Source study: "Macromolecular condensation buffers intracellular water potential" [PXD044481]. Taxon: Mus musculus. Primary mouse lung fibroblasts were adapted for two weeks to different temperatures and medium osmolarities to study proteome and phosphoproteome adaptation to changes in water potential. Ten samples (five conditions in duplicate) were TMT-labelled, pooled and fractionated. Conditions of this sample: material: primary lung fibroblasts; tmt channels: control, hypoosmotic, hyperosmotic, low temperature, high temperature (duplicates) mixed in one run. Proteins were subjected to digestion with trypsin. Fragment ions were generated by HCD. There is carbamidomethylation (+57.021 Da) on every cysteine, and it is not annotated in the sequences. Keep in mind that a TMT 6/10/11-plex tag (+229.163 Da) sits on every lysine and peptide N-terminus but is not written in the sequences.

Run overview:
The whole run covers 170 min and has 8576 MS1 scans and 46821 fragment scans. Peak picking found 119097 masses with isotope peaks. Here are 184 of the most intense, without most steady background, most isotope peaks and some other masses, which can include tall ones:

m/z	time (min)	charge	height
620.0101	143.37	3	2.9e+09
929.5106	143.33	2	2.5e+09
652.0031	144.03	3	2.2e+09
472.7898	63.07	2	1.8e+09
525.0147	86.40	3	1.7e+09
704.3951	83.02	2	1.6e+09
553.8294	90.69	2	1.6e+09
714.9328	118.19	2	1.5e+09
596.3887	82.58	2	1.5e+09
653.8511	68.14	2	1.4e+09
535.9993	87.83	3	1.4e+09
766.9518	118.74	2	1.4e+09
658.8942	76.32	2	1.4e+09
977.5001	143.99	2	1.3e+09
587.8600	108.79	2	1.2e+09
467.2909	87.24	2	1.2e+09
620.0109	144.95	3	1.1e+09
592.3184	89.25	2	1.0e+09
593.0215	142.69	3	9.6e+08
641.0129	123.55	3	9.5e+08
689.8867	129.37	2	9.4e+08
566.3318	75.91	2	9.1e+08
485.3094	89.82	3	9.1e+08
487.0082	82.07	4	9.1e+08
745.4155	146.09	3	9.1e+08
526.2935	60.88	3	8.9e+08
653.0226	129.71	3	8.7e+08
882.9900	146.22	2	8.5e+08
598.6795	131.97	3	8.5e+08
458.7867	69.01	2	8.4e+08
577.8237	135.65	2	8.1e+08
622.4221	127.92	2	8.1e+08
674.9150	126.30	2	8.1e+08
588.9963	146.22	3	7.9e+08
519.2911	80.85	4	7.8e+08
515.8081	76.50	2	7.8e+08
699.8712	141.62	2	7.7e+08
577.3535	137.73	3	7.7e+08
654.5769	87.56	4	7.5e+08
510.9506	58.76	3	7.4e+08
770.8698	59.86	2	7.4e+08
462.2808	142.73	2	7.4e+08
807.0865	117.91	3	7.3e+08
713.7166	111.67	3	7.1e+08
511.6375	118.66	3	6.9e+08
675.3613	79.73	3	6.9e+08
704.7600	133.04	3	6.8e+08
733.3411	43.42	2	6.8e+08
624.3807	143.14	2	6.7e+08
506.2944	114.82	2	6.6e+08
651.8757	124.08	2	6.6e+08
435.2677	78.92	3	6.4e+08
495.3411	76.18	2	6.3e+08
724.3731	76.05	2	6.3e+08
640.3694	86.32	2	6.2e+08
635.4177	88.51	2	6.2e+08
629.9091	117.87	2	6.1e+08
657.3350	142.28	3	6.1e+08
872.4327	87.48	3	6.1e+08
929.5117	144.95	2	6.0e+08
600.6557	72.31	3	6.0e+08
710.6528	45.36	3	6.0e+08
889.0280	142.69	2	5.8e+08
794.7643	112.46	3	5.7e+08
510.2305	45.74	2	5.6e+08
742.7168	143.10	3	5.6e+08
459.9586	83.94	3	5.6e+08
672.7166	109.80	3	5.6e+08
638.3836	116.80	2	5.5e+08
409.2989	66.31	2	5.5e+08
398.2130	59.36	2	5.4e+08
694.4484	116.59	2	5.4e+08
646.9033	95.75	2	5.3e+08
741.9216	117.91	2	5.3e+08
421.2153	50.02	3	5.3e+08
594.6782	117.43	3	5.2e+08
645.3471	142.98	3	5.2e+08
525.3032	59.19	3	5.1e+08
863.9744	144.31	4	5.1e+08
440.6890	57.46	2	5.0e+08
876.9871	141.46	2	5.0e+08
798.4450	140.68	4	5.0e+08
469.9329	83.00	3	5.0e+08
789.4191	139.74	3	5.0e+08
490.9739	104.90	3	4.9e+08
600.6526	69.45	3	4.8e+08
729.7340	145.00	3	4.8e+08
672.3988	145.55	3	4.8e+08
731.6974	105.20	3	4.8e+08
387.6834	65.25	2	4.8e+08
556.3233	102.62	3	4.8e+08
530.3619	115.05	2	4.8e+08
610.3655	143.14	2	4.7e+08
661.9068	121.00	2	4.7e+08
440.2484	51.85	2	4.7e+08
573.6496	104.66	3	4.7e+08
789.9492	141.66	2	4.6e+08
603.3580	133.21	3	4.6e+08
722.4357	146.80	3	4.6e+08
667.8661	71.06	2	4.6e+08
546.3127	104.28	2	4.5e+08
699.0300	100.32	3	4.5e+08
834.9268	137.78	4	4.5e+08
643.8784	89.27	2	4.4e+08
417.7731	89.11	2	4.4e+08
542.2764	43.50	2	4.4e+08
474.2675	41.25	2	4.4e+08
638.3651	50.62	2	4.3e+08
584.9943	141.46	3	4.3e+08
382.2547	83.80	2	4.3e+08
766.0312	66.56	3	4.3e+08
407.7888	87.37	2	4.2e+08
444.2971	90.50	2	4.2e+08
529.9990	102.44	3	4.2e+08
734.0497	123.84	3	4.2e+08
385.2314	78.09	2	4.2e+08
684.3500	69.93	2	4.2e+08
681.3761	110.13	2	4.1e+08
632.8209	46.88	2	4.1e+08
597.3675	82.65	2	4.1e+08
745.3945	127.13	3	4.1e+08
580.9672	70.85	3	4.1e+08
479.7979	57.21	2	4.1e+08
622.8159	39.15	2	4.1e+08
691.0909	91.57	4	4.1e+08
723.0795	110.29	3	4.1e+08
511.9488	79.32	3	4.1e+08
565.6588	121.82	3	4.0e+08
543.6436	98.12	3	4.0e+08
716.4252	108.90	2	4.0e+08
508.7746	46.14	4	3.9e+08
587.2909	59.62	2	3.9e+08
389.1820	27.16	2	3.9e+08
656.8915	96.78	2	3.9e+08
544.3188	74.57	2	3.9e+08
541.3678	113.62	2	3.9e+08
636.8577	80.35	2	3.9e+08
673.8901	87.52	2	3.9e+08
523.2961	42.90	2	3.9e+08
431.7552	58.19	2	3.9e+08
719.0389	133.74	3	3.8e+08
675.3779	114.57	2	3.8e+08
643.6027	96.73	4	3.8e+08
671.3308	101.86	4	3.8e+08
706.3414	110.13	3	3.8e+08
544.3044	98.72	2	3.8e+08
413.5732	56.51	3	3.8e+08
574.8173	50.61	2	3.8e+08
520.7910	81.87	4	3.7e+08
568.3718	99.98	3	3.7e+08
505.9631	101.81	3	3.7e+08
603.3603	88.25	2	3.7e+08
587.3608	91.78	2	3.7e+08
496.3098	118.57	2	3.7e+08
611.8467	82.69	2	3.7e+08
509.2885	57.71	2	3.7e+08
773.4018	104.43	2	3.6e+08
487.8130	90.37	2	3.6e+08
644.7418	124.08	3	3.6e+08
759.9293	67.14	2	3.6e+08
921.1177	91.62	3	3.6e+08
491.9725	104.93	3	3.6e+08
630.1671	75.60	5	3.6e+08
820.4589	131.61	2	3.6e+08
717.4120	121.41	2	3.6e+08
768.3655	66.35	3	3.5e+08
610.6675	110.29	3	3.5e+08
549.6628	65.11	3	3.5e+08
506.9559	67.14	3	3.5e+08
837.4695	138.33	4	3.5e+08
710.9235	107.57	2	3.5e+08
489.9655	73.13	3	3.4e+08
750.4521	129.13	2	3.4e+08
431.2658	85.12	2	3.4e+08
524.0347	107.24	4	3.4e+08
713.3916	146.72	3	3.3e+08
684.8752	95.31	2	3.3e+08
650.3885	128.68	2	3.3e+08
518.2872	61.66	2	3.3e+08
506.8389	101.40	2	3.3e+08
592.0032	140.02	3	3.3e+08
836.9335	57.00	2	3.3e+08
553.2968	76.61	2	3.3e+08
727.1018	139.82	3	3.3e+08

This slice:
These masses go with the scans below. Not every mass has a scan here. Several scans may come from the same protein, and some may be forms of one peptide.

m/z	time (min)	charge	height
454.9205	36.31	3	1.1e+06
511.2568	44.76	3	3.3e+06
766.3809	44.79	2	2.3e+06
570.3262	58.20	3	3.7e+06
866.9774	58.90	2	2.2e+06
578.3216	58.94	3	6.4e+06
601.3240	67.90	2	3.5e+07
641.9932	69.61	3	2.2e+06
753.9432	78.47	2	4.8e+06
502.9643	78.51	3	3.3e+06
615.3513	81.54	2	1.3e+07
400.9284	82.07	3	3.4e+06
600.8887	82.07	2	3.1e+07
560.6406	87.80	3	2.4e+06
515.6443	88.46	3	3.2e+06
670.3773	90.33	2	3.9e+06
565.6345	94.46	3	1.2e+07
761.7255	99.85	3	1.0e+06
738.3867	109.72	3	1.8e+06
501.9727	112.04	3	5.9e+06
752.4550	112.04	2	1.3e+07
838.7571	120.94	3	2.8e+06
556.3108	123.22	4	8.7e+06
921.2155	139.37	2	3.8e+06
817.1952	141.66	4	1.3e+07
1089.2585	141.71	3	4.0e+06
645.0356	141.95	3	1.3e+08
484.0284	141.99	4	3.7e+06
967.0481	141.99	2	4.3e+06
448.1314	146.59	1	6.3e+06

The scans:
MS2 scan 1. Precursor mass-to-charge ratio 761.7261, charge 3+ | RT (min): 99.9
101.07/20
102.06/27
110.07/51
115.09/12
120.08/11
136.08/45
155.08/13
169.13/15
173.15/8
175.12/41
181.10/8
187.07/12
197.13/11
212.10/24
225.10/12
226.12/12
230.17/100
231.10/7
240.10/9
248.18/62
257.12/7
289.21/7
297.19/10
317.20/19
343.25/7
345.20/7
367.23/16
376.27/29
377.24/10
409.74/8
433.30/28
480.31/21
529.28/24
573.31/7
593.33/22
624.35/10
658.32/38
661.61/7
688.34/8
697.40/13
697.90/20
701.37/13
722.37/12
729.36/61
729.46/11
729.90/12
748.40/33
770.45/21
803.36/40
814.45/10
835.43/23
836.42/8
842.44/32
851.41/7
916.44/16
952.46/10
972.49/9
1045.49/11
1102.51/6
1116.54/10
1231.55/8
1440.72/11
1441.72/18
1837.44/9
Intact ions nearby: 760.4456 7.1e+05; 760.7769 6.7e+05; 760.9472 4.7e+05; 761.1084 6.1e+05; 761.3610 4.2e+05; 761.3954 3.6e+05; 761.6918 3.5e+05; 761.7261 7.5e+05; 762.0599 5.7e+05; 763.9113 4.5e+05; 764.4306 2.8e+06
Peaks accounted for: y_1 +R at 175.12; y_6 at 748.40; y_7 +S at 835.43; y_8 +H at 972.49; y_10 +GS at 1116.54; y_14 at 1440.72; b_1 +S at 317.20; b_3 +PD at 529.28; b_4 +E at 658.32; b_5 +A at 729.36; b_6 +L at 842.44; a_1 at 289.21; a_5 at 701.37; a_6 at 814.45; int PGG at 212.10; imm. E at 102.06; imm. H at 110.07; imm. Y at 136.08; whole tag at 230.17; y_14 M+1 at 1441.72
Plausible peptides:
#1 SPDEALPGGLGSHSPYALER at M+1: confident
From: Protein PRRC2B (Prrc2b, Q7TPM1)

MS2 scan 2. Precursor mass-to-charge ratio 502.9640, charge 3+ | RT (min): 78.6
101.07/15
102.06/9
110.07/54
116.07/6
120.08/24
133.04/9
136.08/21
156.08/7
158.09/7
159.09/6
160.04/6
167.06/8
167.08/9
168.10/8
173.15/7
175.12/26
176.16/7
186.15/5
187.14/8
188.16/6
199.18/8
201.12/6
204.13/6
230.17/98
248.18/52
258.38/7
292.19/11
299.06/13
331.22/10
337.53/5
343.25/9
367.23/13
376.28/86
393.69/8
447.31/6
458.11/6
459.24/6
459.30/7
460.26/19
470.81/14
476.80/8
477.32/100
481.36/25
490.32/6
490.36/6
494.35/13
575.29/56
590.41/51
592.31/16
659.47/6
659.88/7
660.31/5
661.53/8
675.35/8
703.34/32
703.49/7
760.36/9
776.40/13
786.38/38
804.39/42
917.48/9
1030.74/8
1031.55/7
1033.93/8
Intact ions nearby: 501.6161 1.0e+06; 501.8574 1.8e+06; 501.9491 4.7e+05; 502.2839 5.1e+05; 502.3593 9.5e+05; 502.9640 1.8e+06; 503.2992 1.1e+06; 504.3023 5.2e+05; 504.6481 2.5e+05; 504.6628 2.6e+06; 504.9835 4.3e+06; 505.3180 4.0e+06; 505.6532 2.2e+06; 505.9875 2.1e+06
Peaks accounted for: y_1 +K at 376.28; y_2 +T at 477.32; y_3 +I at 590.41; y_4 +L at 703.49; b_1 +T at 331.22; b_2 +E at 460.26; b_3 +D at 575.29; b_4 +Q at 703.34; b_5 +T at 804.39; b_6 +L at 917.48; b_5-H2O at 786.38; a_4 at 675.35; a_5 at 776.40; imm. Q at 101.07; imm. E at 102.06; whole tag at 230.17
Plausible peptides:
#1 TEDQTLITK: confident
From: Cleavage stimulation factor subunit 3 (Cstf3, Q99LI7)

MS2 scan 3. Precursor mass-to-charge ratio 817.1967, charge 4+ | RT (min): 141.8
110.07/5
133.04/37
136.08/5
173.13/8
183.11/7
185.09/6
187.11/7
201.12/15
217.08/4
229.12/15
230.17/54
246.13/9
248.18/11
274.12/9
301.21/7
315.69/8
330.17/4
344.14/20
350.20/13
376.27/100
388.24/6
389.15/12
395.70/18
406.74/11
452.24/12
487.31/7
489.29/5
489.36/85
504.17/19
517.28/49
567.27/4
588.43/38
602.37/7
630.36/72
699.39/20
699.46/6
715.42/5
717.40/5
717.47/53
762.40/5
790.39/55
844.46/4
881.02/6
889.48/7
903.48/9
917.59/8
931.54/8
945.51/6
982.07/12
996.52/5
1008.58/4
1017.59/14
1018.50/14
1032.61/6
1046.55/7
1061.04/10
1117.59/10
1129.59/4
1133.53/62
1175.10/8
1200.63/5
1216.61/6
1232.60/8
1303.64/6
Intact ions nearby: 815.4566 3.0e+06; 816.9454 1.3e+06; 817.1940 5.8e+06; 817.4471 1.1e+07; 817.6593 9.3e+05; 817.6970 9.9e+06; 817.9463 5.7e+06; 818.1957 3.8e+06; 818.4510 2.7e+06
Peaks accounted for: y_1 +K at 376.27; y_2 +L at 489.36; y_3 +V at 588.43; y_4 +E at 717.47; y_6 +TV at 917.59; y_7 +D at 1032.61; y_11++ at 881.02; y_12++ +T at 931.54; y_13++ +T at 982.07; y_14++ +A at 1017.59; b_1 +A at 301.21; b_2 +S at 388.24; b_3 +E at 517.28; b_4 +I at 630.36; b_5 +C at 790.39; b_6 +L at 903.48; b_7 +D at 1018.50; b_8 +D at 1133.53; b_9 +V at 1232.60; b_10 +A at 1303.64; b_14++ at 996.52; b_15++ +E at 1061.04; b_16++ +L at 1117.59; b_17++ +D at 1175.10; y_4-H2O at 699.46; y_14-H2O++ at 1008.58; b_18-H2O++ at 1216.61; a_3 at 489.29; a_4 at 602.37; a_5 at 762.40; int TV-CO at 173.13; int TV-H2O at 183.11; int TV at 201.12; int SE at 217.08; int LD at 229.12; int IC-CO at 246.13; int IC at 274.12; int SEI at 330.17; int LDD at 344.14; int CLD at 389.15; int EK at 487.31; int CLDD at 504.17; int KELD at 715.42; int TEKE at 717.40; imm. C(cam) at 133.04; whole tag at 230.17
Plausible peptides:
#1 ASEICLDDVATTEKELDTVEVLK: confident
From: Nischarin (Nisch, Q80TM9)

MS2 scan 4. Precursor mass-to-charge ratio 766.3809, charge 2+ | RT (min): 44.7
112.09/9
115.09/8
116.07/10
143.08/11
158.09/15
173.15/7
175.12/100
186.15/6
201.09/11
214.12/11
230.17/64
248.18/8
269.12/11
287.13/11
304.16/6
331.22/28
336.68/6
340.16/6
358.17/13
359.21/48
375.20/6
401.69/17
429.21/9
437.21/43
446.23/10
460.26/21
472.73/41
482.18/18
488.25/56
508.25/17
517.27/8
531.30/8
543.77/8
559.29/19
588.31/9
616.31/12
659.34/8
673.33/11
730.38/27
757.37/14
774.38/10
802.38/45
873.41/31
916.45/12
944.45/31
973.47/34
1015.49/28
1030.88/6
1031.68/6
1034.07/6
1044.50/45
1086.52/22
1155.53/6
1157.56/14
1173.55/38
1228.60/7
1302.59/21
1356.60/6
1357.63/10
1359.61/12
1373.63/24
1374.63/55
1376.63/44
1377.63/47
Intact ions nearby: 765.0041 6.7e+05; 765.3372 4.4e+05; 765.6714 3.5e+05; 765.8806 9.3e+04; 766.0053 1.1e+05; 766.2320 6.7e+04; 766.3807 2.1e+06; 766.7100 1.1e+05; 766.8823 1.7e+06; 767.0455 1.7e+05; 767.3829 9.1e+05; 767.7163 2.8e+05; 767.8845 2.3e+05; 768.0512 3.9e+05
Peaks accounted for: y_1 +R at 175.12; y_2 +E at 304.16; y_3 +A at 375.20; y_4 +A at 446.23; y_5 +A at 517.27; y_6 +A at 588.31; y_7 +A at 659.34; y_8 +A at 730.38; y_10 +GE at 916.45; y_11 +G at 973.47; y_12 +A at 1044.50; y_13 +E at 1173.55; b_1 +E at 359.21; b_2 +E at 488.25; b_3 +A at 559.29; b_4 +G at 616.31; b_5 +G at 673.33; b_6 +E at 802.38; b_7 +A at 873.41; b_8 +A at 944.45; b_9 +A at 1015.49; b_10 +A at 1086.52; b_11 +A at 1157.56; b_12 +A at 1228.60; y_1-NH3 at 158.09; y_2-NH3 at 287.13; y_3-NH3 at 358.17; y_4-NH3 at 429.21; y_13-H2O at 1155.53; a_1 at 331.22; a_2 at 460.26; a_3 at 531.30; a_6 at 774.38; parent-H2O++ at 757.37; int AA-CO at 115.09; int AA at 143.08; int EA at 201.09; int AAA at 214.12; imm. R-NH3 at 112.09; whole tag at 230.17
Plausible peptides:
#1 EEAGGEAAAAAAER: confident
From: AT-rich interactive domain-containing protein 1A (Arid1a, A2BH40)

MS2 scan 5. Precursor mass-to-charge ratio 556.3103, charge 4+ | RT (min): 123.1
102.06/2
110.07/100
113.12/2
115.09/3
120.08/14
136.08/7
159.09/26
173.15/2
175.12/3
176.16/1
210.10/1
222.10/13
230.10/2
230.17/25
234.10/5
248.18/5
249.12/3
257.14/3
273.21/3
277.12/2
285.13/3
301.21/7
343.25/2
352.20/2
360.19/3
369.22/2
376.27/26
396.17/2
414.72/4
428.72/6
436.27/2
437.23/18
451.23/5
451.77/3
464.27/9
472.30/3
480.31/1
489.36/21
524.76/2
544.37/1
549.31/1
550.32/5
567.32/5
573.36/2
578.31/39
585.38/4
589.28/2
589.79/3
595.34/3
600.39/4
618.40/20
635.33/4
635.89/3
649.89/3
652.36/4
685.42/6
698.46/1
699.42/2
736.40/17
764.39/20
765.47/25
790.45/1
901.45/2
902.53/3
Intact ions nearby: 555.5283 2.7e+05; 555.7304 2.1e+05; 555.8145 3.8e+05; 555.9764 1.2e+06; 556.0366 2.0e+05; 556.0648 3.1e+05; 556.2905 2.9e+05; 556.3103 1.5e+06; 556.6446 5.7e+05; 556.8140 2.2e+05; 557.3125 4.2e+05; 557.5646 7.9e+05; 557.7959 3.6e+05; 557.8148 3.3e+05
Peaks accounted for: y_1 +R at 175.12; y_3 +PP at 369.22; y_5 +PT at 567.32; b_1 +I at 343.25; b_2 +E at 472.30; b_3 +L at 585.38; b_4 +L at 698.46; b_9++ at 649.89; b_10++ +V at 699.42; y_3-NH3 at 352.20; y_5-H2O at 549.31; imm. E at 102.06; imm. Y at 136.08; whole tag at 230.17; y_5-H2O M+1 at 550.32
Plausible peptides:
#1 IELLPSRPYVPCPTPPR at M+1: leaning
From: AT-rich interactive domain-containing protein 1A (Arid1a, A2BH40), if the peptide is right

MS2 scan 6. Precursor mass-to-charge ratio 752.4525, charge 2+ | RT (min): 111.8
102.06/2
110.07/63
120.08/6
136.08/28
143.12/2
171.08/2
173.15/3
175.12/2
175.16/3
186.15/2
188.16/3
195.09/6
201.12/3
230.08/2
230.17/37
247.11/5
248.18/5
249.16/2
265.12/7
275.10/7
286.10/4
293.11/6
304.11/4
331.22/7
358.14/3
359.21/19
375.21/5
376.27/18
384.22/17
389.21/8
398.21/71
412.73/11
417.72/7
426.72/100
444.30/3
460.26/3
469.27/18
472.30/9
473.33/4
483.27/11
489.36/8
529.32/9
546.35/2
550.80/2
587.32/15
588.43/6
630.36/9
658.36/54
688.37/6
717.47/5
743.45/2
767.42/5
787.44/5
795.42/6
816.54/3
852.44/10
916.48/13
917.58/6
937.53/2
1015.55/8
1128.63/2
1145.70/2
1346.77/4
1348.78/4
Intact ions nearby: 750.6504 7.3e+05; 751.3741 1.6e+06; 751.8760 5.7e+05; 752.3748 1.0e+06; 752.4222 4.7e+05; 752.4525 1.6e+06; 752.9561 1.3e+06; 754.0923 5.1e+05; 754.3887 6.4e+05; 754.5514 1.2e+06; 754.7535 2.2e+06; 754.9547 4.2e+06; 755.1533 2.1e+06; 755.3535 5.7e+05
Against scan 3, the neutral mass is about 1761.87 Da lighter. Shared peaks include that scan's y_1, y_2, y_3, y_4 and y_6.
Peaks accounted for: y_1 +K at 376.27; y_2 +L at 489.36; y_3 +V at 588.43; y_4 +E at 717.47; y_5 +V at 816.54; y_6 +T at 917.58; y_8 +LD at 1145.70; b_1 +E at 359.21; b_2 +L at 472.30; b_3 +D at 587.32; b_4 +T at 688.37; b_5 +V at 787.44; b_6 +E at 916.48; b_7 +V at 1015.55; b_8 +L at 1128.63; a_1 at 331.22; a_2 at 444.30; parent-H2O++ at 743.45; imm. E at 102.06; whole tag at 230.17
Plausible peptides:
#1 ELDTVEVLK: confident
From: Nischarin (Nisch, Q80TM9)

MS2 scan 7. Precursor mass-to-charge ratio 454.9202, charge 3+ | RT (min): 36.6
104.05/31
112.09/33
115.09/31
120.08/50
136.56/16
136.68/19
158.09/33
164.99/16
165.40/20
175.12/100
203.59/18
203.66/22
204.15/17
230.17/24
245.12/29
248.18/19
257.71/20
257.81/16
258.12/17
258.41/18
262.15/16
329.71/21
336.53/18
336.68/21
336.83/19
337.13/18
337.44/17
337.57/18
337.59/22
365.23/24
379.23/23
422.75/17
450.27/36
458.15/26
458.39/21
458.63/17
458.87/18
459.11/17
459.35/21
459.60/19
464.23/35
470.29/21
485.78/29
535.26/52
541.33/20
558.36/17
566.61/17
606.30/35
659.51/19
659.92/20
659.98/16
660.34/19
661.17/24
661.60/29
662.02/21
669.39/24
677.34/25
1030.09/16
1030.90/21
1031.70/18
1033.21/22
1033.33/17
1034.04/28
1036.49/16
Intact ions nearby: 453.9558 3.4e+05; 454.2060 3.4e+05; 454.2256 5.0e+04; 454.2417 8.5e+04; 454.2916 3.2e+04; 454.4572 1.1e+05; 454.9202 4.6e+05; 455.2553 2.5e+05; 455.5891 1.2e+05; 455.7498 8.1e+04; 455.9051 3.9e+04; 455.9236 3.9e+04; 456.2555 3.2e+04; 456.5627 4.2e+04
Peaks accounted for: y_1 +R at 175.12; y_2 +S at 262.15; y_4 +AM at 464.23; y_5 +A at 535.26; y_6 +A at 606.30; y_7 +A at 677.34; b_3 +RTA at 558.36; b_5++ +QA at 379.23; b_7++ +AA at 450.27; b_8++ +A at 485.78; y_1-NH3 at 158.09; y_2-NH3 at 245.12; b_2-NH3 at 470.29; b_3-NH3 at 541.33; b_4-NH3 at 669.39; imm. M at 104.05; imm. R-NH3 at 112.09; whole tag at 230.17
Plausible peptides:
#1 RTAQAAAAMSR: confident
From: Galactokinase (Galk1, Q9R0N0)

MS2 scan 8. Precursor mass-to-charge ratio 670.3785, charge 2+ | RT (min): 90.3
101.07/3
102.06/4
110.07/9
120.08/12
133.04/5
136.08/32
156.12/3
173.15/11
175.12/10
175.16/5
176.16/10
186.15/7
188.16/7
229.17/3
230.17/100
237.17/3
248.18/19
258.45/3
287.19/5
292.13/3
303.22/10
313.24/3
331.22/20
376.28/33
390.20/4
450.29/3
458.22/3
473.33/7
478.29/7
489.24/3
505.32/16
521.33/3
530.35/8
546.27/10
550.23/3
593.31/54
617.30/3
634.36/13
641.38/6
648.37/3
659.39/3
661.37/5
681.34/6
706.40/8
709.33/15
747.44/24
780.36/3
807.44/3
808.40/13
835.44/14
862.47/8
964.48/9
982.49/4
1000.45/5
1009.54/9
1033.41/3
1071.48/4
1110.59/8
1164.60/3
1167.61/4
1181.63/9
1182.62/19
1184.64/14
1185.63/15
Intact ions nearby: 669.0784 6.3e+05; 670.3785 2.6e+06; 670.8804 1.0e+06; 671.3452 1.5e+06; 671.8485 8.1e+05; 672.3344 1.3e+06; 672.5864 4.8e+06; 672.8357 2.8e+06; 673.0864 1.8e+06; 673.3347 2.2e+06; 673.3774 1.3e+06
Peaks accounted for: y_1 +K at 376.28; y_2 +E at 505.32; y_3 +E at 634.36; y_4 +I at 747.44; y_5 +D at 862.47; y_6 +F at 1009.54; b_1 +T at 331.22; b_2 +F at 478.29; b_3 +D at 593.31; b_4 +I at 706.40; b_5 +E at 835.44; b_6 +E at 964.48; a_1 at 303.22; a_2 at 450.29; a_5 at 807.44; parent-H2O++ at 661.37; imm. E at 102.06; imm. F at 120.08; whole tag at 230.17
Plausible peptides:
#1 TFDIEEK: tentative
#2 TFDLEEK: tentative
The sequence fits with Ile and with Leu.
From: N-acetyllactosaminide beta-1,3-N-acetylglucosaminyltransferase 2 (B3GNT2, Q9Z222) (or a close relative)

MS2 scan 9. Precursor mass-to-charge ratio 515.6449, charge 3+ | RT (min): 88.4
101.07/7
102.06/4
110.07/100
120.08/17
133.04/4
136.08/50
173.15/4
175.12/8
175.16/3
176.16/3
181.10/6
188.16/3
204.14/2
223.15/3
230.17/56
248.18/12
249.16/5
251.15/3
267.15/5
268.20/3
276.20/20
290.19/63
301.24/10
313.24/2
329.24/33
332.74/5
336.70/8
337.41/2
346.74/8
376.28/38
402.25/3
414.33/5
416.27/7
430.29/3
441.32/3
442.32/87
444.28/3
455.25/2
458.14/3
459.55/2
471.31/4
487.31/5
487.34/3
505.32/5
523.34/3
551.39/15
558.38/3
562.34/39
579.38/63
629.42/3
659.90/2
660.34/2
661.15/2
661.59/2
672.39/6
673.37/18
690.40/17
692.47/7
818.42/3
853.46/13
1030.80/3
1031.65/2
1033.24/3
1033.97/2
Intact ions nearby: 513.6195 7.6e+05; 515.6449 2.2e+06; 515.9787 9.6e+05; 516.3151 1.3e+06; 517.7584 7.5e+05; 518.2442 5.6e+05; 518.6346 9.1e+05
Peaks accounted for: y_1 +K at 376.28; y_2 +E at 505.32; y_3 +G at 562.34; y_4 +Q at 690.40; y_5 +Y at 853.46; b_1 +V at 329.24; b_2 +L at 442.32; b_3 +H at 579.38; b_3++ at 290.19; b_4 +L at 692.47; b_4++ at 346.74; y_2-H2O at 487.31; y_4-H2O at 672.39; y_4-NH3 at 673.37; y_4-H2O++ at 336.70; a_1 at 301.24; a_2 at 414.33; a_3 at 551.39; int LH-CO at 223.15; int LH at 251.15; imm. Q at 101.07; imm. E at 102.06; imm. H at 110.07; imm. Y at 136.08; whole tag at 230.17
Plausible peptides:
#1 VLHLYQGEK: confident
From: Constitutive coactivator of peroxisome proliferator-activated receptor gamma (Fam120b, Q6RI63)

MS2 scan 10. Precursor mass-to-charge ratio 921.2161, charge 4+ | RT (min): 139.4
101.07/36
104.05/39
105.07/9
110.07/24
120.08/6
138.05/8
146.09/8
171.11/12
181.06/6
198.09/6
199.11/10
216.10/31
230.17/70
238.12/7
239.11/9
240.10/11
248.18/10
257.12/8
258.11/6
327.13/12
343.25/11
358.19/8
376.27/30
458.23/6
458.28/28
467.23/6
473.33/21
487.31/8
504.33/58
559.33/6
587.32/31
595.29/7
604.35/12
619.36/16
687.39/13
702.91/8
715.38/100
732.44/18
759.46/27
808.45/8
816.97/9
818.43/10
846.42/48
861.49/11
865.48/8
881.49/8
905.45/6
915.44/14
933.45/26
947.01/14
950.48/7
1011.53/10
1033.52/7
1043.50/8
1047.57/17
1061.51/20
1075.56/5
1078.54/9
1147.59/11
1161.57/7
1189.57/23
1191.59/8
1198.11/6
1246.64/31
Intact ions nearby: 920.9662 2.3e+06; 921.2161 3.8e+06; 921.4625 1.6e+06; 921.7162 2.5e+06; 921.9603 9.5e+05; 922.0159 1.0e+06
Peaks accounted for: y_1 +K at 376.27; y_2 +Q at 504.33; y_3 +D at 619.36; y_4 +L at 732.44; y_5 +E at 861.49; y_6 +W at 1047.57; y_7++ +K at 702.91; y_8++ +L at 759.46; y_9++ +D at 816.97; y_10++ +E at 881.49; y_11++ +M at 947.01; y_12++ +E at 1011.53; y_13++ +Q at 1075.56; y_15++ +GS at 1147.59; y_16++ +T at 1198.11; y_17++ +P at 1246.64; b_1 +L at 343.25; b_2 +D at 458.28; b_3 +E at 587.32; b_4 +Q at 715.38; b_5 +M at 846.42; b_6 +S at 933.45; b_7 +Q at 1061.51; b_8 +Q at 1189.57; y_2-NH3 at 487.31; y_9-NH3++ at 808.45; b_6-H2O at 915.44; b_7-H2O at 1043.50; a_3 at 559.33; a_4 at 687.39; a_5 at 818.43; a_6 at 905.45; a_7 at 1033.52; a_8 at 1161.57; int PT-CO at 171.11; int SQ-H2O at 198.09; int PT at 199.11; int SQ at 216.10; int EQ-H2O at 240.10; int QQ at 257.12; int EQ at 258.11; imm. Q at 101.07; imm. M at 104.05; whole tag at 230.17
Plausible peptides:
#1 LDEQMSQQPTGSQEMEDLKWELDQK at M+1: confident
From: Golgin subfamily A member 3 (Golga3, P55937)

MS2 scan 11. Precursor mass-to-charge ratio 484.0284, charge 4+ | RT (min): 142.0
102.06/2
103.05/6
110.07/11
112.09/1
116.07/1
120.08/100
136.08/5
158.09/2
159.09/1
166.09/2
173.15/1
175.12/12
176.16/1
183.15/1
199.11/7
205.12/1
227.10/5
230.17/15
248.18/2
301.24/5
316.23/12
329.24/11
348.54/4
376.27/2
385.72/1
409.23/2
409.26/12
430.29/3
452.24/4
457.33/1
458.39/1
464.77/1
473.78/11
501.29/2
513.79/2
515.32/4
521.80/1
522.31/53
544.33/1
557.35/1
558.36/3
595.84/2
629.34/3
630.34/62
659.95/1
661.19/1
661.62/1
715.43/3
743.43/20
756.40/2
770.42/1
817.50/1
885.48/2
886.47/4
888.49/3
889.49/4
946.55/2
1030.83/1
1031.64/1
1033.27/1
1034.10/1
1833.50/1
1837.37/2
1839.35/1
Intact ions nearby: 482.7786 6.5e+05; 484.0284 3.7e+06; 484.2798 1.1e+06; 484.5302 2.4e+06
Peaks accounted for: y_1 +R at 175.12; y_3++ +KV at 316.23; y_5 +AD at 817.50; y_5++ at 409.26; y_6 +E at 946.55; y_6++ at 473.78; y_7++ +P at 522.31; y_7+++ at 348.54; y_8++ +F at 595.84; b_1 +V at 329.24; b_2 +W at 515.32; b_3 +D at 630.34; b_4 +L at 743.43; y_1-NH3 at 158.09; y_6-H2O++ at 464.77; y_7-NH3++ at 513.79; a_1 at 301.24; a_4 at 715.43; int PE-CO at 199.11; int PE at 227.10; int KV at 457.33; int ADK at 544.33; int PEADK at 770.42; imm. E at 102.06; imm. R-NH3 at 112.09; imm. F at 120.08; imm. W at 159.09; whole tag at 230.17
Plausible peptides:
#1 VWDLFPEADKVR: confident
From: Eukaryotic translation initiation factor 3 subunit C (Eif3c, Q8R1B4)

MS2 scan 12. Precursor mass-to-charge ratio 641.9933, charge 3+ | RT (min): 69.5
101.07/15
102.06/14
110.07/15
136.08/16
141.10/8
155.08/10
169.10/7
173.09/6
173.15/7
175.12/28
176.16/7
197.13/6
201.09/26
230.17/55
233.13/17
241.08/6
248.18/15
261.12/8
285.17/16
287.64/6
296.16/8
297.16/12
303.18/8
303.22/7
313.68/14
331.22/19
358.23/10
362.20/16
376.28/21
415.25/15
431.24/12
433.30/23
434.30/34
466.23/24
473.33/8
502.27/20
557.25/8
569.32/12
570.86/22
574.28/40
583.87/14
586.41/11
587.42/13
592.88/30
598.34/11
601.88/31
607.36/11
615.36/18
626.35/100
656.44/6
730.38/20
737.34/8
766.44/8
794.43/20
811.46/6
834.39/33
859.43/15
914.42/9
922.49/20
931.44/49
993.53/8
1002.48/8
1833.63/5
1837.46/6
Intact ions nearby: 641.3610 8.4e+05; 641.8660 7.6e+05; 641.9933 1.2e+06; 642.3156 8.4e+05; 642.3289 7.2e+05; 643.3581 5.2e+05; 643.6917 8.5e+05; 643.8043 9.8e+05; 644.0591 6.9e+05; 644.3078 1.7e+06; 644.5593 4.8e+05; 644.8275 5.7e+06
Peaks accounted for: y_1 +R at 175.12; y_5 at 574.28; y_5++ at 287.64; y_6 +Y at 737.34; y_7 +P at 834.39; y_8 +P at 931.44; y_8++ at 466.23; y_9 +A at 1002.48; b_1 +Q at 358.23; b_2 +G at 415.25; b_4 +PG at 569.32; b_5 +G at 626.35; b_7 +PA at 794.43; b_8 +Q at 922.49; b_9 +A at 993.53; y_5-NH3 at 557.25; y_8-NH3 at 914.42; a_7 at 766.44; int PAQ at 297.16; imm. Q at 101.07; imm. Y at 136.08; whole tag at 230.17
Plausible peptides:
#1 QGPGGPAQAPPYPGMNR: confident
From: AT-rich interactive domain-containing protein 1B (Arid1b, E9Q4N7)

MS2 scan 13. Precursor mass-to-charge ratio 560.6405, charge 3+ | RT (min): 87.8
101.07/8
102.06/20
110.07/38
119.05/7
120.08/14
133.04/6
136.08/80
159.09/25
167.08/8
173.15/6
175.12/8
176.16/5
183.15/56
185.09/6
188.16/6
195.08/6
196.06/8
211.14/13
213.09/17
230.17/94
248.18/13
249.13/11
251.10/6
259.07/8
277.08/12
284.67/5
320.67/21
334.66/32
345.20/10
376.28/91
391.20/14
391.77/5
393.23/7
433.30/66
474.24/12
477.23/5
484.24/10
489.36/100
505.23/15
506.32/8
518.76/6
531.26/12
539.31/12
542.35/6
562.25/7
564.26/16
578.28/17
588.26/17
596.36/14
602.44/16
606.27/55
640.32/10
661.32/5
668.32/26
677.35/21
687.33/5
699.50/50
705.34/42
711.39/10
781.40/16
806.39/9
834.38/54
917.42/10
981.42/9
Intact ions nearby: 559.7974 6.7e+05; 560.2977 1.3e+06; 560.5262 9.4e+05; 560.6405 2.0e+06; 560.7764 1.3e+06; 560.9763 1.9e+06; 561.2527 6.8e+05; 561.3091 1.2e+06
Peaks accounted for: y_1 +K at 376.28; y_2 +L at 489.36; y_3 +I at 602.44; y_4 +P at 699.50; b_1 +D at 345.20; b_2 +C at 505.23; b_3 +T at 606.27; b_4 +V at 705.34; b_5 +E at 834.38; b_6 +M[+15.9949] at 981.42; b_3-H2O at 588.26; b_4-H2O at 687.33; b_6-CH4SO at 917.42; a_2 at 477.23; a_3 at 578.28; a_4 at 677.35; a_5 at 806.39; parent-CH4SO+++ at 539.31; imm. E at 102.06; imm. C(cam) at 133.04; whole tag at 230.17
Plausible peptides:
#1 DCTVEM[+15.9949]PILK: confident
From: C-terminal-binding protein 1 (Ctbp1, O88712) (or a close relative)
Likely also present: EDGHLWCATTQDYGK (4+), giving y_2 at 433.30; b_2 at 474.24; b_3 at 531.26; y_3 at 596.36; b_4 at 668.32; y_4 at 711.39; b_5 at 781.40

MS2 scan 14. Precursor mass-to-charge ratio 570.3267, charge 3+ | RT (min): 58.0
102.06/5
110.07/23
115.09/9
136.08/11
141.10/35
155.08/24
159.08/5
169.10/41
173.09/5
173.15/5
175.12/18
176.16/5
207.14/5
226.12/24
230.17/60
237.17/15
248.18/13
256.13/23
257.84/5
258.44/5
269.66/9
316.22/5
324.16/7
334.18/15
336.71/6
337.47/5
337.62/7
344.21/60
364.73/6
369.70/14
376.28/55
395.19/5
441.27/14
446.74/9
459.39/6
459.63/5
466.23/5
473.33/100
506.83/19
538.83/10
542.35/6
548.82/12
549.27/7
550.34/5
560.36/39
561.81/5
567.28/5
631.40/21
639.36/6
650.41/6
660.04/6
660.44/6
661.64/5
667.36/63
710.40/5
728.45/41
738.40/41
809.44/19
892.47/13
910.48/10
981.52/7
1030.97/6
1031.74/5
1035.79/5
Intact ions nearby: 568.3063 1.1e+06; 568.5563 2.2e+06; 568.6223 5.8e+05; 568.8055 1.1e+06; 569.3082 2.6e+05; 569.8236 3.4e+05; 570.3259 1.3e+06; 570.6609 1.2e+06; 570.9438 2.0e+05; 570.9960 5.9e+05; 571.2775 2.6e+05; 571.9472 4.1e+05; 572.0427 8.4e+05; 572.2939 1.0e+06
Peaks accounted for: y_1 +K at 376.28; y_2 +P at 473.33; y_2++ at 237.17; y_3 +S at 560.36; y_4 +A at 631.40; y_5 +P at 728.45; y_5++ at 364.73; b_1 +N at 344.21; b_2 +P at 441.27; b_4 +PE at 667.36; b_5 +A at 738.40; b_6 +A at 809.44; b_7 +T at 910.48; b_8 +A at 981.52; y_3-H2O at 542.35; b_7-H2O at 892.47; a_1 at 316.22; a_4 at 639.36; a_5 at 710.40; int AP-CO at 141.10; int AT-H2O at 155.08; int AS at 159.08; int AP at 169.10; int AT at 173.09; int PAS at 256.13; int PPE at 324.16; int PPEA at 395.19; int PPEAA at 466.23; int PPEAAT at 567.28; imm. E at 102.06; whole tag at 230.17
Plausible peptides:
#1 NPPEAATAPASPK: confident
From: Neural cell adhesion molecule 1 (Ncam1, P13595)

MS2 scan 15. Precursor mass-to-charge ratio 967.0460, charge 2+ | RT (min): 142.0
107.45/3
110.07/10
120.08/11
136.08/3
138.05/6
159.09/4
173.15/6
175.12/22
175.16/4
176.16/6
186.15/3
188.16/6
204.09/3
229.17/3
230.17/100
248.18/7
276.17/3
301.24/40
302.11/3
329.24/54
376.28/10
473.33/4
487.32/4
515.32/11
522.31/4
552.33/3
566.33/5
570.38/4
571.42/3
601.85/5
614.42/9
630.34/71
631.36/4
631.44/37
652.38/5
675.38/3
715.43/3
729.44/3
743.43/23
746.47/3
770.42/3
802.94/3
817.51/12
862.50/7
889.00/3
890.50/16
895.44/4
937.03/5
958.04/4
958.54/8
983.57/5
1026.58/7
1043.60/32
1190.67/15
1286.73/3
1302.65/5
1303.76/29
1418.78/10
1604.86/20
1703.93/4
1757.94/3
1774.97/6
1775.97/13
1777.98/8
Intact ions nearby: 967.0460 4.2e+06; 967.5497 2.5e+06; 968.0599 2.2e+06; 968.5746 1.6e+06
The same neutral mass as scan 11, at another charge and at about the same time. Recurring here: scan 11's b_1, b_2, b_3, b_4, y_1, y_5 and y_7++.
Peaks accounted for: y_1 +R at 175.12; y_3 +KV at 631.44; y_4 +D at 746.47; y_5 +A at 817.51; y_7 +PE at 1043.60; y_7++ at 522.31; y_8 +F at 1190.67; y_9 +L at 1303.76; y_9++ at 652.38; y_10 +D at 1418.78; y_11 +W at 1604.86; y_11++ at 802.94; b_1 +V at 329.24; b_2 +W at 515.32; b_3 +D at 630.34; b_4 +L at 743.43; b_5 +F at 890.50; b_9 at 1302.65; y_3-NH3 at 614.42; y_4-NH3 at 729.44; y_7-NH3 at 1026.58; y_9-NH3 at 1286.73; a_1 at 301.24; a_2 at 487.32; a_4 at 715.43; a_5 at 862.50; parent-H2O++ at 958.04; parent-NH3++ at 958.54; int WD at 302.11; int PEADK at 770.42; imm. F at 120.08; imm. W at 159.09; whole tag at 230.17
Plausible peptides:
#1 VWDLFPEADKVR: confident
From: Eukaryotic translation initiation factor 3 subunit C (Eif3c, Q8R1B4)

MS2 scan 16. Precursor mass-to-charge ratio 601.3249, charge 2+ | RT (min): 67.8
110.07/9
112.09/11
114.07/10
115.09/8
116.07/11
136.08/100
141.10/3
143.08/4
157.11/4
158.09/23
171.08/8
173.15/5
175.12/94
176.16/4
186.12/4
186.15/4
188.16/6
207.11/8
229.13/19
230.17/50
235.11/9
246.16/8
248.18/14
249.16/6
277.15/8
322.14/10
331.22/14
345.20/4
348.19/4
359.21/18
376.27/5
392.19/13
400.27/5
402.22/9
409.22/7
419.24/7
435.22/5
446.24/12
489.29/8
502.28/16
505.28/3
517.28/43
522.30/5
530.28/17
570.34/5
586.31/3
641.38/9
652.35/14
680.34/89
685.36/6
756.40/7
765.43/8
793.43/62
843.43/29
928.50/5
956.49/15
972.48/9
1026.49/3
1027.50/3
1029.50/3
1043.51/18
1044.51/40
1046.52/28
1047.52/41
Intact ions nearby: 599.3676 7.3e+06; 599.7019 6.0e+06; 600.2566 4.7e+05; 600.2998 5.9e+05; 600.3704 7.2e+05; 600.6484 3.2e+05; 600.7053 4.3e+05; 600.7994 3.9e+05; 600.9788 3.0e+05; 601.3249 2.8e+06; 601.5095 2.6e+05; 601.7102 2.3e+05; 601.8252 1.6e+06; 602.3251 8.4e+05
Peaks accounted for: y_1 +R at 175.12; y_2 +A at 246.16; y_3 +Y at 409.22; y_4 +L at 522.30; y_5 +Y at 685.36; y_6 +A at 756.40; y_7 +S at 843.43; b_1 +E at 359.21; b_2 +S at 446.24; b_3 +A at 517.28; b_4 +Y at 680.34; b_5 +L at 793.43; b_6 +Y at 956.49; y_1-H2O at 157.11; y_1-NH3 at 158.09; y_2-NH3 at 229.13; y_3-NH3 at 392.19; y_4-NH3 at 505.28; a_1 at 331.22; a_3 at 489.29; a_4 at 652.35; a_5 at 765.43; a_6 at 928.50; int AY-CO at 207.11; int AY at 235.11; int YL-CO at 249.16; int YL at 277.15; int SAY at 322.14; int AYL at 348.19; int SAYL at 435.22; imm. R-NH3 at 112.09; imm. Y at 136.08; whole tag at 230.17
Plausible peptides:
#1 ESAYLYAR: confident
From: Mimecan (Ogn, Q62000)

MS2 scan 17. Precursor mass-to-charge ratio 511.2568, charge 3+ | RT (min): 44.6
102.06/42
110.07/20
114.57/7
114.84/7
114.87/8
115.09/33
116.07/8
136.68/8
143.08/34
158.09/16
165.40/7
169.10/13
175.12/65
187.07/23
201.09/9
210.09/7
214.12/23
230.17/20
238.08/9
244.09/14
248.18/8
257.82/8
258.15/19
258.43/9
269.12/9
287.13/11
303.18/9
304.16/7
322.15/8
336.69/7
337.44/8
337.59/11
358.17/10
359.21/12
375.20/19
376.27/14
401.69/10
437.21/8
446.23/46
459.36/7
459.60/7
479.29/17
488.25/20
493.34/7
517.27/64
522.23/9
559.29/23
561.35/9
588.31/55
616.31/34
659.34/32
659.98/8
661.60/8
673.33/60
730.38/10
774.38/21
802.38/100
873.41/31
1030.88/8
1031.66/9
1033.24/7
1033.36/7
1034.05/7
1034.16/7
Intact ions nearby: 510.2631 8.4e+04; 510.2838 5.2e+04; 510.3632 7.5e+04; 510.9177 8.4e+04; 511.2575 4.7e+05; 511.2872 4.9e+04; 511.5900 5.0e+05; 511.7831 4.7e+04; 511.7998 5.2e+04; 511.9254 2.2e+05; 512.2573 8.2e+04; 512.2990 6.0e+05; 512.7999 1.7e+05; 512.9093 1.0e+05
Same neutral mass as scan 4, at another charge and at about the same time. The peaks in common include that scan's y_1, y_2, y_3, y_4, y_5, y_6, y_7 and y_8.
Peaks accounted for: y_1 +R at 175.12; y_2 +E at 304.16; y_3 +A at 375.20; y_4 +A at 446.23; y_5 +A at 517.27; y_6 +A at 588.31; y_7 +A at 659.34; y_8 +A at 730.38; b_1 +E at 359.21; b_2 +E at 488.25; b_3 +A at 559.29; b_4 +G at 616.31; b_5 +G at 673.33; b_6 +E at 802.38; b_7 +A at 873.41; y_1-NH3 at 158.09; y_2-NH3 at 287.13; y_3-NH3 at 358.17; a_6 at 774.38; int AA-CO at 115.09; int AA at 143.08; int GE at 187.07; int EA at 201.09; int AAA at 214.12; int GGE at 244.09; imm. E at 102.06; whole tag at 230.17
Plausible peptides:
#1 EEAGGEAAAAAAER: confident
From: AT-rich interactive domain-containing protein 1A (Arid1a, A2BH40)

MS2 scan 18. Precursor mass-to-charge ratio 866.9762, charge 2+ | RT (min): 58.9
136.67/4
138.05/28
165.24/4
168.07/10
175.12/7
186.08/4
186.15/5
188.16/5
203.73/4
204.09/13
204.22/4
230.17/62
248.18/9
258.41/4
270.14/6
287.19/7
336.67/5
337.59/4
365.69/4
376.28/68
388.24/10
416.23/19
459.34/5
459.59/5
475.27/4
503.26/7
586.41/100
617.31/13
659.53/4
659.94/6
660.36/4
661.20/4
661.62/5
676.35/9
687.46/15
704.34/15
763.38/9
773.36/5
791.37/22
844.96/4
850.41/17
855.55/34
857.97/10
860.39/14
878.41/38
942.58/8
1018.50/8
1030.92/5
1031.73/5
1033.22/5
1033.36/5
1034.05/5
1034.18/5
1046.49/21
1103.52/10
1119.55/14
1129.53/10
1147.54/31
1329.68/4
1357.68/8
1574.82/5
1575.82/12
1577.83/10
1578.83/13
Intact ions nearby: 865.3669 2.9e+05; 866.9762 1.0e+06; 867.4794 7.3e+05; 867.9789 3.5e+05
Peaks accounted for: y_1 +K at 376.28; y_3 +PI at 586.41; y_4 +T at 687.46; y_6 +PA at 855.55; y_7 +S at 942.58; b_1 +G at 287.19; b_2 +E at 416.23; b_3 +S at 503.26; b_4 +N at 617.31; b_5 +S at 704.34; b_6 +S at 791.37; b_7 +S at 878.41; b_9 +PA at 1046.49; b_10 +T at 1147.54; b_12 +PI at 1357.68; b_6-H2O at 773.36; b_7-H2O at 860.39; b_10-H2O at 1129.53; a_2 at 388.24; a_3 at 475.27; a_5 at 676.35; a_6 at 763.38; a_7 at 850.41; a_9 at 1018.50; a_10 at 1119.55; a_12 at 1329.68; parent-H2O++ at 857.97; int PAT at 270.14; whole tag at 230.17
Plausible peptides:
#1 GESNSSSPATPIK: confident
From: Golgin subfamily A member 3 (Golga3, P55937)

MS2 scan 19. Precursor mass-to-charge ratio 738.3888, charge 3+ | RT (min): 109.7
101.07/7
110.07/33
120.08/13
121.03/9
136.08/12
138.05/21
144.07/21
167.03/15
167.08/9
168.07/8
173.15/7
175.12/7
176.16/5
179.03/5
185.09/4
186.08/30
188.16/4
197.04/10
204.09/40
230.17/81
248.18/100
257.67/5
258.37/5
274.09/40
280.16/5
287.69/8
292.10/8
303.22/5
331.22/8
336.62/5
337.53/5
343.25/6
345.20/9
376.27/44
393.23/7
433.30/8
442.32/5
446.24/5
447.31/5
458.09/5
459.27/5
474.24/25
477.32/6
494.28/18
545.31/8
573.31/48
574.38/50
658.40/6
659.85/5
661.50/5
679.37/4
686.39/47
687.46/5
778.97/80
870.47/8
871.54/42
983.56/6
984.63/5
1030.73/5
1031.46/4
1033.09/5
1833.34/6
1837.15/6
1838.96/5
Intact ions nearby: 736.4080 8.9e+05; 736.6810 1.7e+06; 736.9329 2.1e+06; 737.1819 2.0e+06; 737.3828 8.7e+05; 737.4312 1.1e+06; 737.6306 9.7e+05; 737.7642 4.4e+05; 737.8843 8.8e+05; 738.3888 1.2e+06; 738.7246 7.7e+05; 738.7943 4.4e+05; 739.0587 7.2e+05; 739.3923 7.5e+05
Peaks accounted for: y_1 +K at 376.27; y_2 +T at 477.32; y_3 +P at 574.38; y_3++ at 287.69; y_4 +L at 687.46; y_6 +PS at 871.54; y_7 +I at 984.63; b_1 +D at 345.20; b_2 +E at 474.24; b_3 +V at 573.31; b_4 +I at 686.39; b_6 +PS at 870.47; b_7 +L at 983.56; a_2 at 446.24; a_3 at 545.31; a_4 at 658.40; HexNAc fragment at 138.05; HexNAc fragment at 144.07; HexNAc-2H2O at 168.07; HexNAc-H2O at 186.08; HexNAc at 204.09; NeuAc-H2O at 274.09; NeuAc at 292.10; Y0++ at 778.97; int PS-H2O at 167.08; int PS at 185.09; whole tag at 230.17
Plausible peptides:
#1 DEVIPSLPTK with O-linked sugar of composition HexNAc1Hex1NeuAc1 (+656.228 Da); the site is not settled: fairly confident
From: Mimecan (Ogn, Q62000)

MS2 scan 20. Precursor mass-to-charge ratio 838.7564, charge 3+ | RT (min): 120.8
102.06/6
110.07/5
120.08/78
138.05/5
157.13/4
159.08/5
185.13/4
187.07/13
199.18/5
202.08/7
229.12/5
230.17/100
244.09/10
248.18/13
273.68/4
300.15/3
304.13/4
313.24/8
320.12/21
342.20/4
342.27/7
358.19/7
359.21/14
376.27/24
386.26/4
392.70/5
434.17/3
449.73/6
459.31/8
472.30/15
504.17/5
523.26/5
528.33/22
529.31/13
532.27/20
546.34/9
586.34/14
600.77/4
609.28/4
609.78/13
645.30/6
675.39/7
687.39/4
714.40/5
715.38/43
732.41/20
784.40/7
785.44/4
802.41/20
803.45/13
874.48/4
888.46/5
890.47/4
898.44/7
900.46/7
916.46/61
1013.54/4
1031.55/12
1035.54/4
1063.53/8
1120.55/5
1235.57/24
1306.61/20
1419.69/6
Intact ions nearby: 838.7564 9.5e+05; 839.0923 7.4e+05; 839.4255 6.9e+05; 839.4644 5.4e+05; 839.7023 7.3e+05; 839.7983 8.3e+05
Peaks accounted for: y_1 +K at 376.27; b_1 +E at 359.21; b_2 +L at 472.30; b_3 +G at 529.31; b_4 +G at 586.34; b_5 +E at 715.38; b_6 +S at 802.41; b_7 +N at 916.46; b_8 +F at 1063.53; b_9 +G at 1120.55; b_10 +D at 1235.57; b_11 +A at 1306.61; b_12 +L at 1419.69; y_2-CH4SO at 459.31; y_3-CH4SO at 546.34; y_4-CH4SO at 675.39; y_5-CH4SO at 732.41; y_6-CH4SO at 803.45; y_8-CH4SO at 1031.55; b_6-H2O at 784.40; b_7-H2O at 898.44; a_5 at 687.39; a_7 at 888.46; int AL-CO at 157.13; int GE-CO at 159.08; int AL at 185.13; int GE at 187.07; int SN at 202.08; int LD at 229.12; int GGE at 244.09; int DAL at 300.15; int FGD at 320.12; int LLD at 342.20; int NFGD at 434.17; imm. E at 102.06; imm. F at 120.08; whole tag at 230.17
Plausible peptides:
#1 ELGGESNFGDALLDAGESM[+15.9949]K: fairly confident
From: Endophilin-A2 (Sh3gl1, Q62419)

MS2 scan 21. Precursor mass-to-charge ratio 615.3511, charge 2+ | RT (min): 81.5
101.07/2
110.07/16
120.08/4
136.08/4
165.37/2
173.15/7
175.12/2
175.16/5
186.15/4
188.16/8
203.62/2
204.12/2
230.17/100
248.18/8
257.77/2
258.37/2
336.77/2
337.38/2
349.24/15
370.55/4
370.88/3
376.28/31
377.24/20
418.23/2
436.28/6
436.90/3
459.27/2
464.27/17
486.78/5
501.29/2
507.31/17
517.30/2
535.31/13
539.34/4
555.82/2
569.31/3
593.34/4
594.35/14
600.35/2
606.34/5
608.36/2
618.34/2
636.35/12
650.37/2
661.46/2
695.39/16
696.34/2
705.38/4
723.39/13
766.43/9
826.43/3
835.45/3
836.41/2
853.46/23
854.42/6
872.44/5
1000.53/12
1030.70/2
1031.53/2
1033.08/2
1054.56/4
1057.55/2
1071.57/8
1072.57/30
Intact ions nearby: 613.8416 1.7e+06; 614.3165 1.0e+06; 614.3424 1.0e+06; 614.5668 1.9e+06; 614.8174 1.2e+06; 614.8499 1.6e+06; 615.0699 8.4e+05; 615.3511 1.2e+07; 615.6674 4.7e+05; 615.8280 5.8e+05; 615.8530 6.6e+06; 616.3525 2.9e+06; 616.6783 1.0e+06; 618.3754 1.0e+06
Peaks accounted for: y_1 +K at 376.28; y_2 +M at 507.31; y_3 +S at 594.35; y_4 +T at 695.39; y_5 +A at 766.43; y_6 +S at 853.46; b_1 +F at 377.24; b_2 +S at 464.27; b_3 +A at 535.31; b_4 +T at 636.35; b_5 +S at 723.39; b_6 +M at 854.42; y_6-H2O at 835.45; y_6-H2O++ at 418.23; b_3-H2O at 517.30; b_4-H2O at 618.34; b_5-H2O at 705.38; b_6-H2O at 836.41; a_1 at 349.24; a_2 at 436.28; a_4 at 608.36; a_6 at 826.43; parent-H2O++ at 606.34; imm. F at 120.08; whole tag at 230.17
Plausible peptides:
#1 FSATSMK: confident
From: Nischarin (Nisch, Q80TM9)

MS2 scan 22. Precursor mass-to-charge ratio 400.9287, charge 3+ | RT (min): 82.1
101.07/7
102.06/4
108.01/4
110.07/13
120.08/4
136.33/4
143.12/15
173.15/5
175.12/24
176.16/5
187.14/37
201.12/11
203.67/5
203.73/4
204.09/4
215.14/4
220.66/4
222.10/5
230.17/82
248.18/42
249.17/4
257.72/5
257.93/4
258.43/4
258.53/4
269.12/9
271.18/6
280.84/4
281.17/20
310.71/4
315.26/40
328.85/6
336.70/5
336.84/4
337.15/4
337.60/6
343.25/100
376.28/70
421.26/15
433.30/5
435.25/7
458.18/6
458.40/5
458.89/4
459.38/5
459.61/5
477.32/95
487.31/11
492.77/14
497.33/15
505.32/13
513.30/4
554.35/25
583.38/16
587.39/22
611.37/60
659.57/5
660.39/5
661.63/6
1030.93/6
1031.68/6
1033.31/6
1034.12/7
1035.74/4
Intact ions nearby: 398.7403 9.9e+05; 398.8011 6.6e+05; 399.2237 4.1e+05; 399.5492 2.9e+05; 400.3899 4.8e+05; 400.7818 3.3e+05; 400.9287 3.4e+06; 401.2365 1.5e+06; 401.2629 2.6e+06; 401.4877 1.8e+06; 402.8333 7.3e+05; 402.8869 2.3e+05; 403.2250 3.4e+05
Peaks accounted for: y_1 +K at 376.28; y_2 +T at 477.32; b_1 +I at 343.25; b_3 +PG at 497.33; b_4 +G at 554.35; b_5 +G at 611.37; y_7-NH3++ at 421.26; a_1 at 315.26; a_5 at 583.38; int IT-CO at 187.14; int IT at 215.14; int PGGG at 269.12; whole tag at 230.17
Plausible peptides:
#1 IPGGGITK: confident
From: Proteasome assembly chaperone 2 (Psmg2, Q9EST4)

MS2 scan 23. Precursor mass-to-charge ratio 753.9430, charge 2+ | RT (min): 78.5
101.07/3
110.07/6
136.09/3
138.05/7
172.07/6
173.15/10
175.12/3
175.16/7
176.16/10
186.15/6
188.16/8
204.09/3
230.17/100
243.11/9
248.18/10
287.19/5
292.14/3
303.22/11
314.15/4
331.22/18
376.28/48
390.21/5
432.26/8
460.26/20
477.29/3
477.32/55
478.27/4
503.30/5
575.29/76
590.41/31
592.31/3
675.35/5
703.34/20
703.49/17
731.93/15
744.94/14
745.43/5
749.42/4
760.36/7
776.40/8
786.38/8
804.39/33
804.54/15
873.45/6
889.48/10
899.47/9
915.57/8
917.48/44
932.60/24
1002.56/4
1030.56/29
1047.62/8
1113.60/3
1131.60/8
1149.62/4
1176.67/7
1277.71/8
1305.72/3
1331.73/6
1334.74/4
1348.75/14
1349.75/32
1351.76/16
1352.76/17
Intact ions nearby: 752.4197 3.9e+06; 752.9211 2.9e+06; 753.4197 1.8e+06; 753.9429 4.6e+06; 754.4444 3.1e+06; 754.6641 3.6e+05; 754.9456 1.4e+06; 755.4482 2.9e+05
The same neutral mass as scan 2, at another charge and at about the same time. Shared peaks include that scan's b_3, b_4, b_5, b_6, y_1, y_2, y_3 and y_4.
Peaks accounted for: y_1 +K at 376.28; y_2 +T at 477.32; y_3 +I at 590.41; y_4 +L at 703.49; y_5 +T at 804.54; y_6 +Q at 932.60; y_7 +D at 1047.62; y_8 +E at 1176.67; b_1 +T at 331.22; b_2 +E at 460.26; b_3 +D at 575.29; b_4 +Q at 703.34; b_5 +T at 804.39; b_6 +L at 917.48; b_7 +I at 1030.56; b_8 +T at 1131.60; y_6-NH3 at 915.57; b_5-H2O at 786.38; b_6-H2O at 899.47; b_8-H2O at 1113.60; a_1 at 303.22; a_2 at 432.26; a_4 at 675.35; a_5 at 776.40; a_6 at 889.48; a_7 at 1002.56; parent-H2O++ at 744.94; parent-NH3++ at 745.43; imm. Q at 101.07; whole tag at 230.17
Plausible peptides:
#1 TEDQTLITK: confident
From: Cleavage stimulation factor subunit 3 (Cstf3, Q99LI7)

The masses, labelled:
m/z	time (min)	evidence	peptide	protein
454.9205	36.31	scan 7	RTAQAAAAMSR	Galk1
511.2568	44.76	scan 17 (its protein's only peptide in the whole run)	EEAGGEAAAAAAER	Arid1a (rests on one peptide)
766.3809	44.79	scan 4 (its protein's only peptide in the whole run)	EEAGGEAAAAAAER	Arid1a (rests on one peptide)
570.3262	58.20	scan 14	NPPEAATAPASPK	Ncam1
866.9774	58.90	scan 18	GESNSSSPATPIK	Golga3
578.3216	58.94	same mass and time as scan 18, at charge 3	GESNSSSPATPIK	Golga3
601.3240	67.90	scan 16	ESAYLYAR	Ogn
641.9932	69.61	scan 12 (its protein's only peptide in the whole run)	QGPGGPAQAPPYPGMNR	Arid1b (rests on one peptide)
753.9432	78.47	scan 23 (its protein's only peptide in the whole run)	TEDQTLITK	Cstf3 (rests on one peptide)
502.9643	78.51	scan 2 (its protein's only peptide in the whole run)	TEDQTLITK	Cstf3 (rests on one peptide)
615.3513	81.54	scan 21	FSATSMK	Nisch
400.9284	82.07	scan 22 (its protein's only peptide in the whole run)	IPGGGITK	Psmg2 (rests on one peptide)
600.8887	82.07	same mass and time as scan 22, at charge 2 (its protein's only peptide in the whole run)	IPGGGITK	Psmg2 (rests on one peptide)
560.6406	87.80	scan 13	DCTVEM[+15.9949]PILK	Ctbp1 (or a close relative)
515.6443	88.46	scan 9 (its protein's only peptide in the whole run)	VLHLYQGEK	Fam120b (rests on one peptide)
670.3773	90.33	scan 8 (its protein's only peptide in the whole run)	TFDIEEK (I or L uncertain)	B3GNT2 (or a close relative) (rests on one peptide)
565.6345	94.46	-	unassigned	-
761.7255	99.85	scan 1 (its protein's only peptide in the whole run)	SPDEALPGGLGSHSPYALER at M+1	Prrc2b (rests on one peptide)
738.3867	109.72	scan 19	DEVIPSLPTK, carrying O-linked sugar of composition HexNAc1Hex1NeuAc1 (+656.228 Da) at an undetermined site	Ogn
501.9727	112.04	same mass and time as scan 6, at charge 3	ELDTVEVLK	Nisch
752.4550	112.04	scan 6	ELDTVEVLK	Nisch
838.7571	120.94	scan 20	ELGGESNFGDALLDAGESM[+15.9949]K	Sh3gl1
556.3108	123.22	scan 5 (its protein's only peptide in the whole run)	IELLPSRPYVPCPTPPR at M+1 (uncertain)	Arid1a, if the peptide is right (rests on one peptide)
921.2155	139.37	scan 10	LDEQMSQQPTGSQEMEDLKWELDQK at M+1	Golga3
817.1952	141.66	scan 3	ASEICLDDVATTEKELDTVEVLK	Nisch
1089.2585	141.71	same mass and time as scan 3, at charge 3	ASEICLDDVATTEKELDTVEVLK	Nisch
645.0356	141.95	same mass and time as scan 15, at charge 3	VWDLFPEADKVR	Eif3c
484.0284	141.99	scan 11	VWDLFPEADKVR	Eif3c
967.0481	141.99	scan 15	VWDLFPEADKVR	Eif3c
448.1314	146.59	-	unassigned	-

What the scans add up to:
- Scans 3, 6 and 21: 3 peptides of Nischarin (Nisch, Q80TM9). These scans cover residues 250-256 and 434-456 of its 1593 residues.
- Scans 10 and 18: 2 peptides of Golgin subfamily A member 3 (Golga3, P55937). These scans cover residues 1268-1292 and 1382-1394 of its 1487 residues.
- Scans 16 and 19: 2 peptides of Mimecan (Ogn, Q62000). These scans cover residues 76-85 and 120-127 of its 298 residues.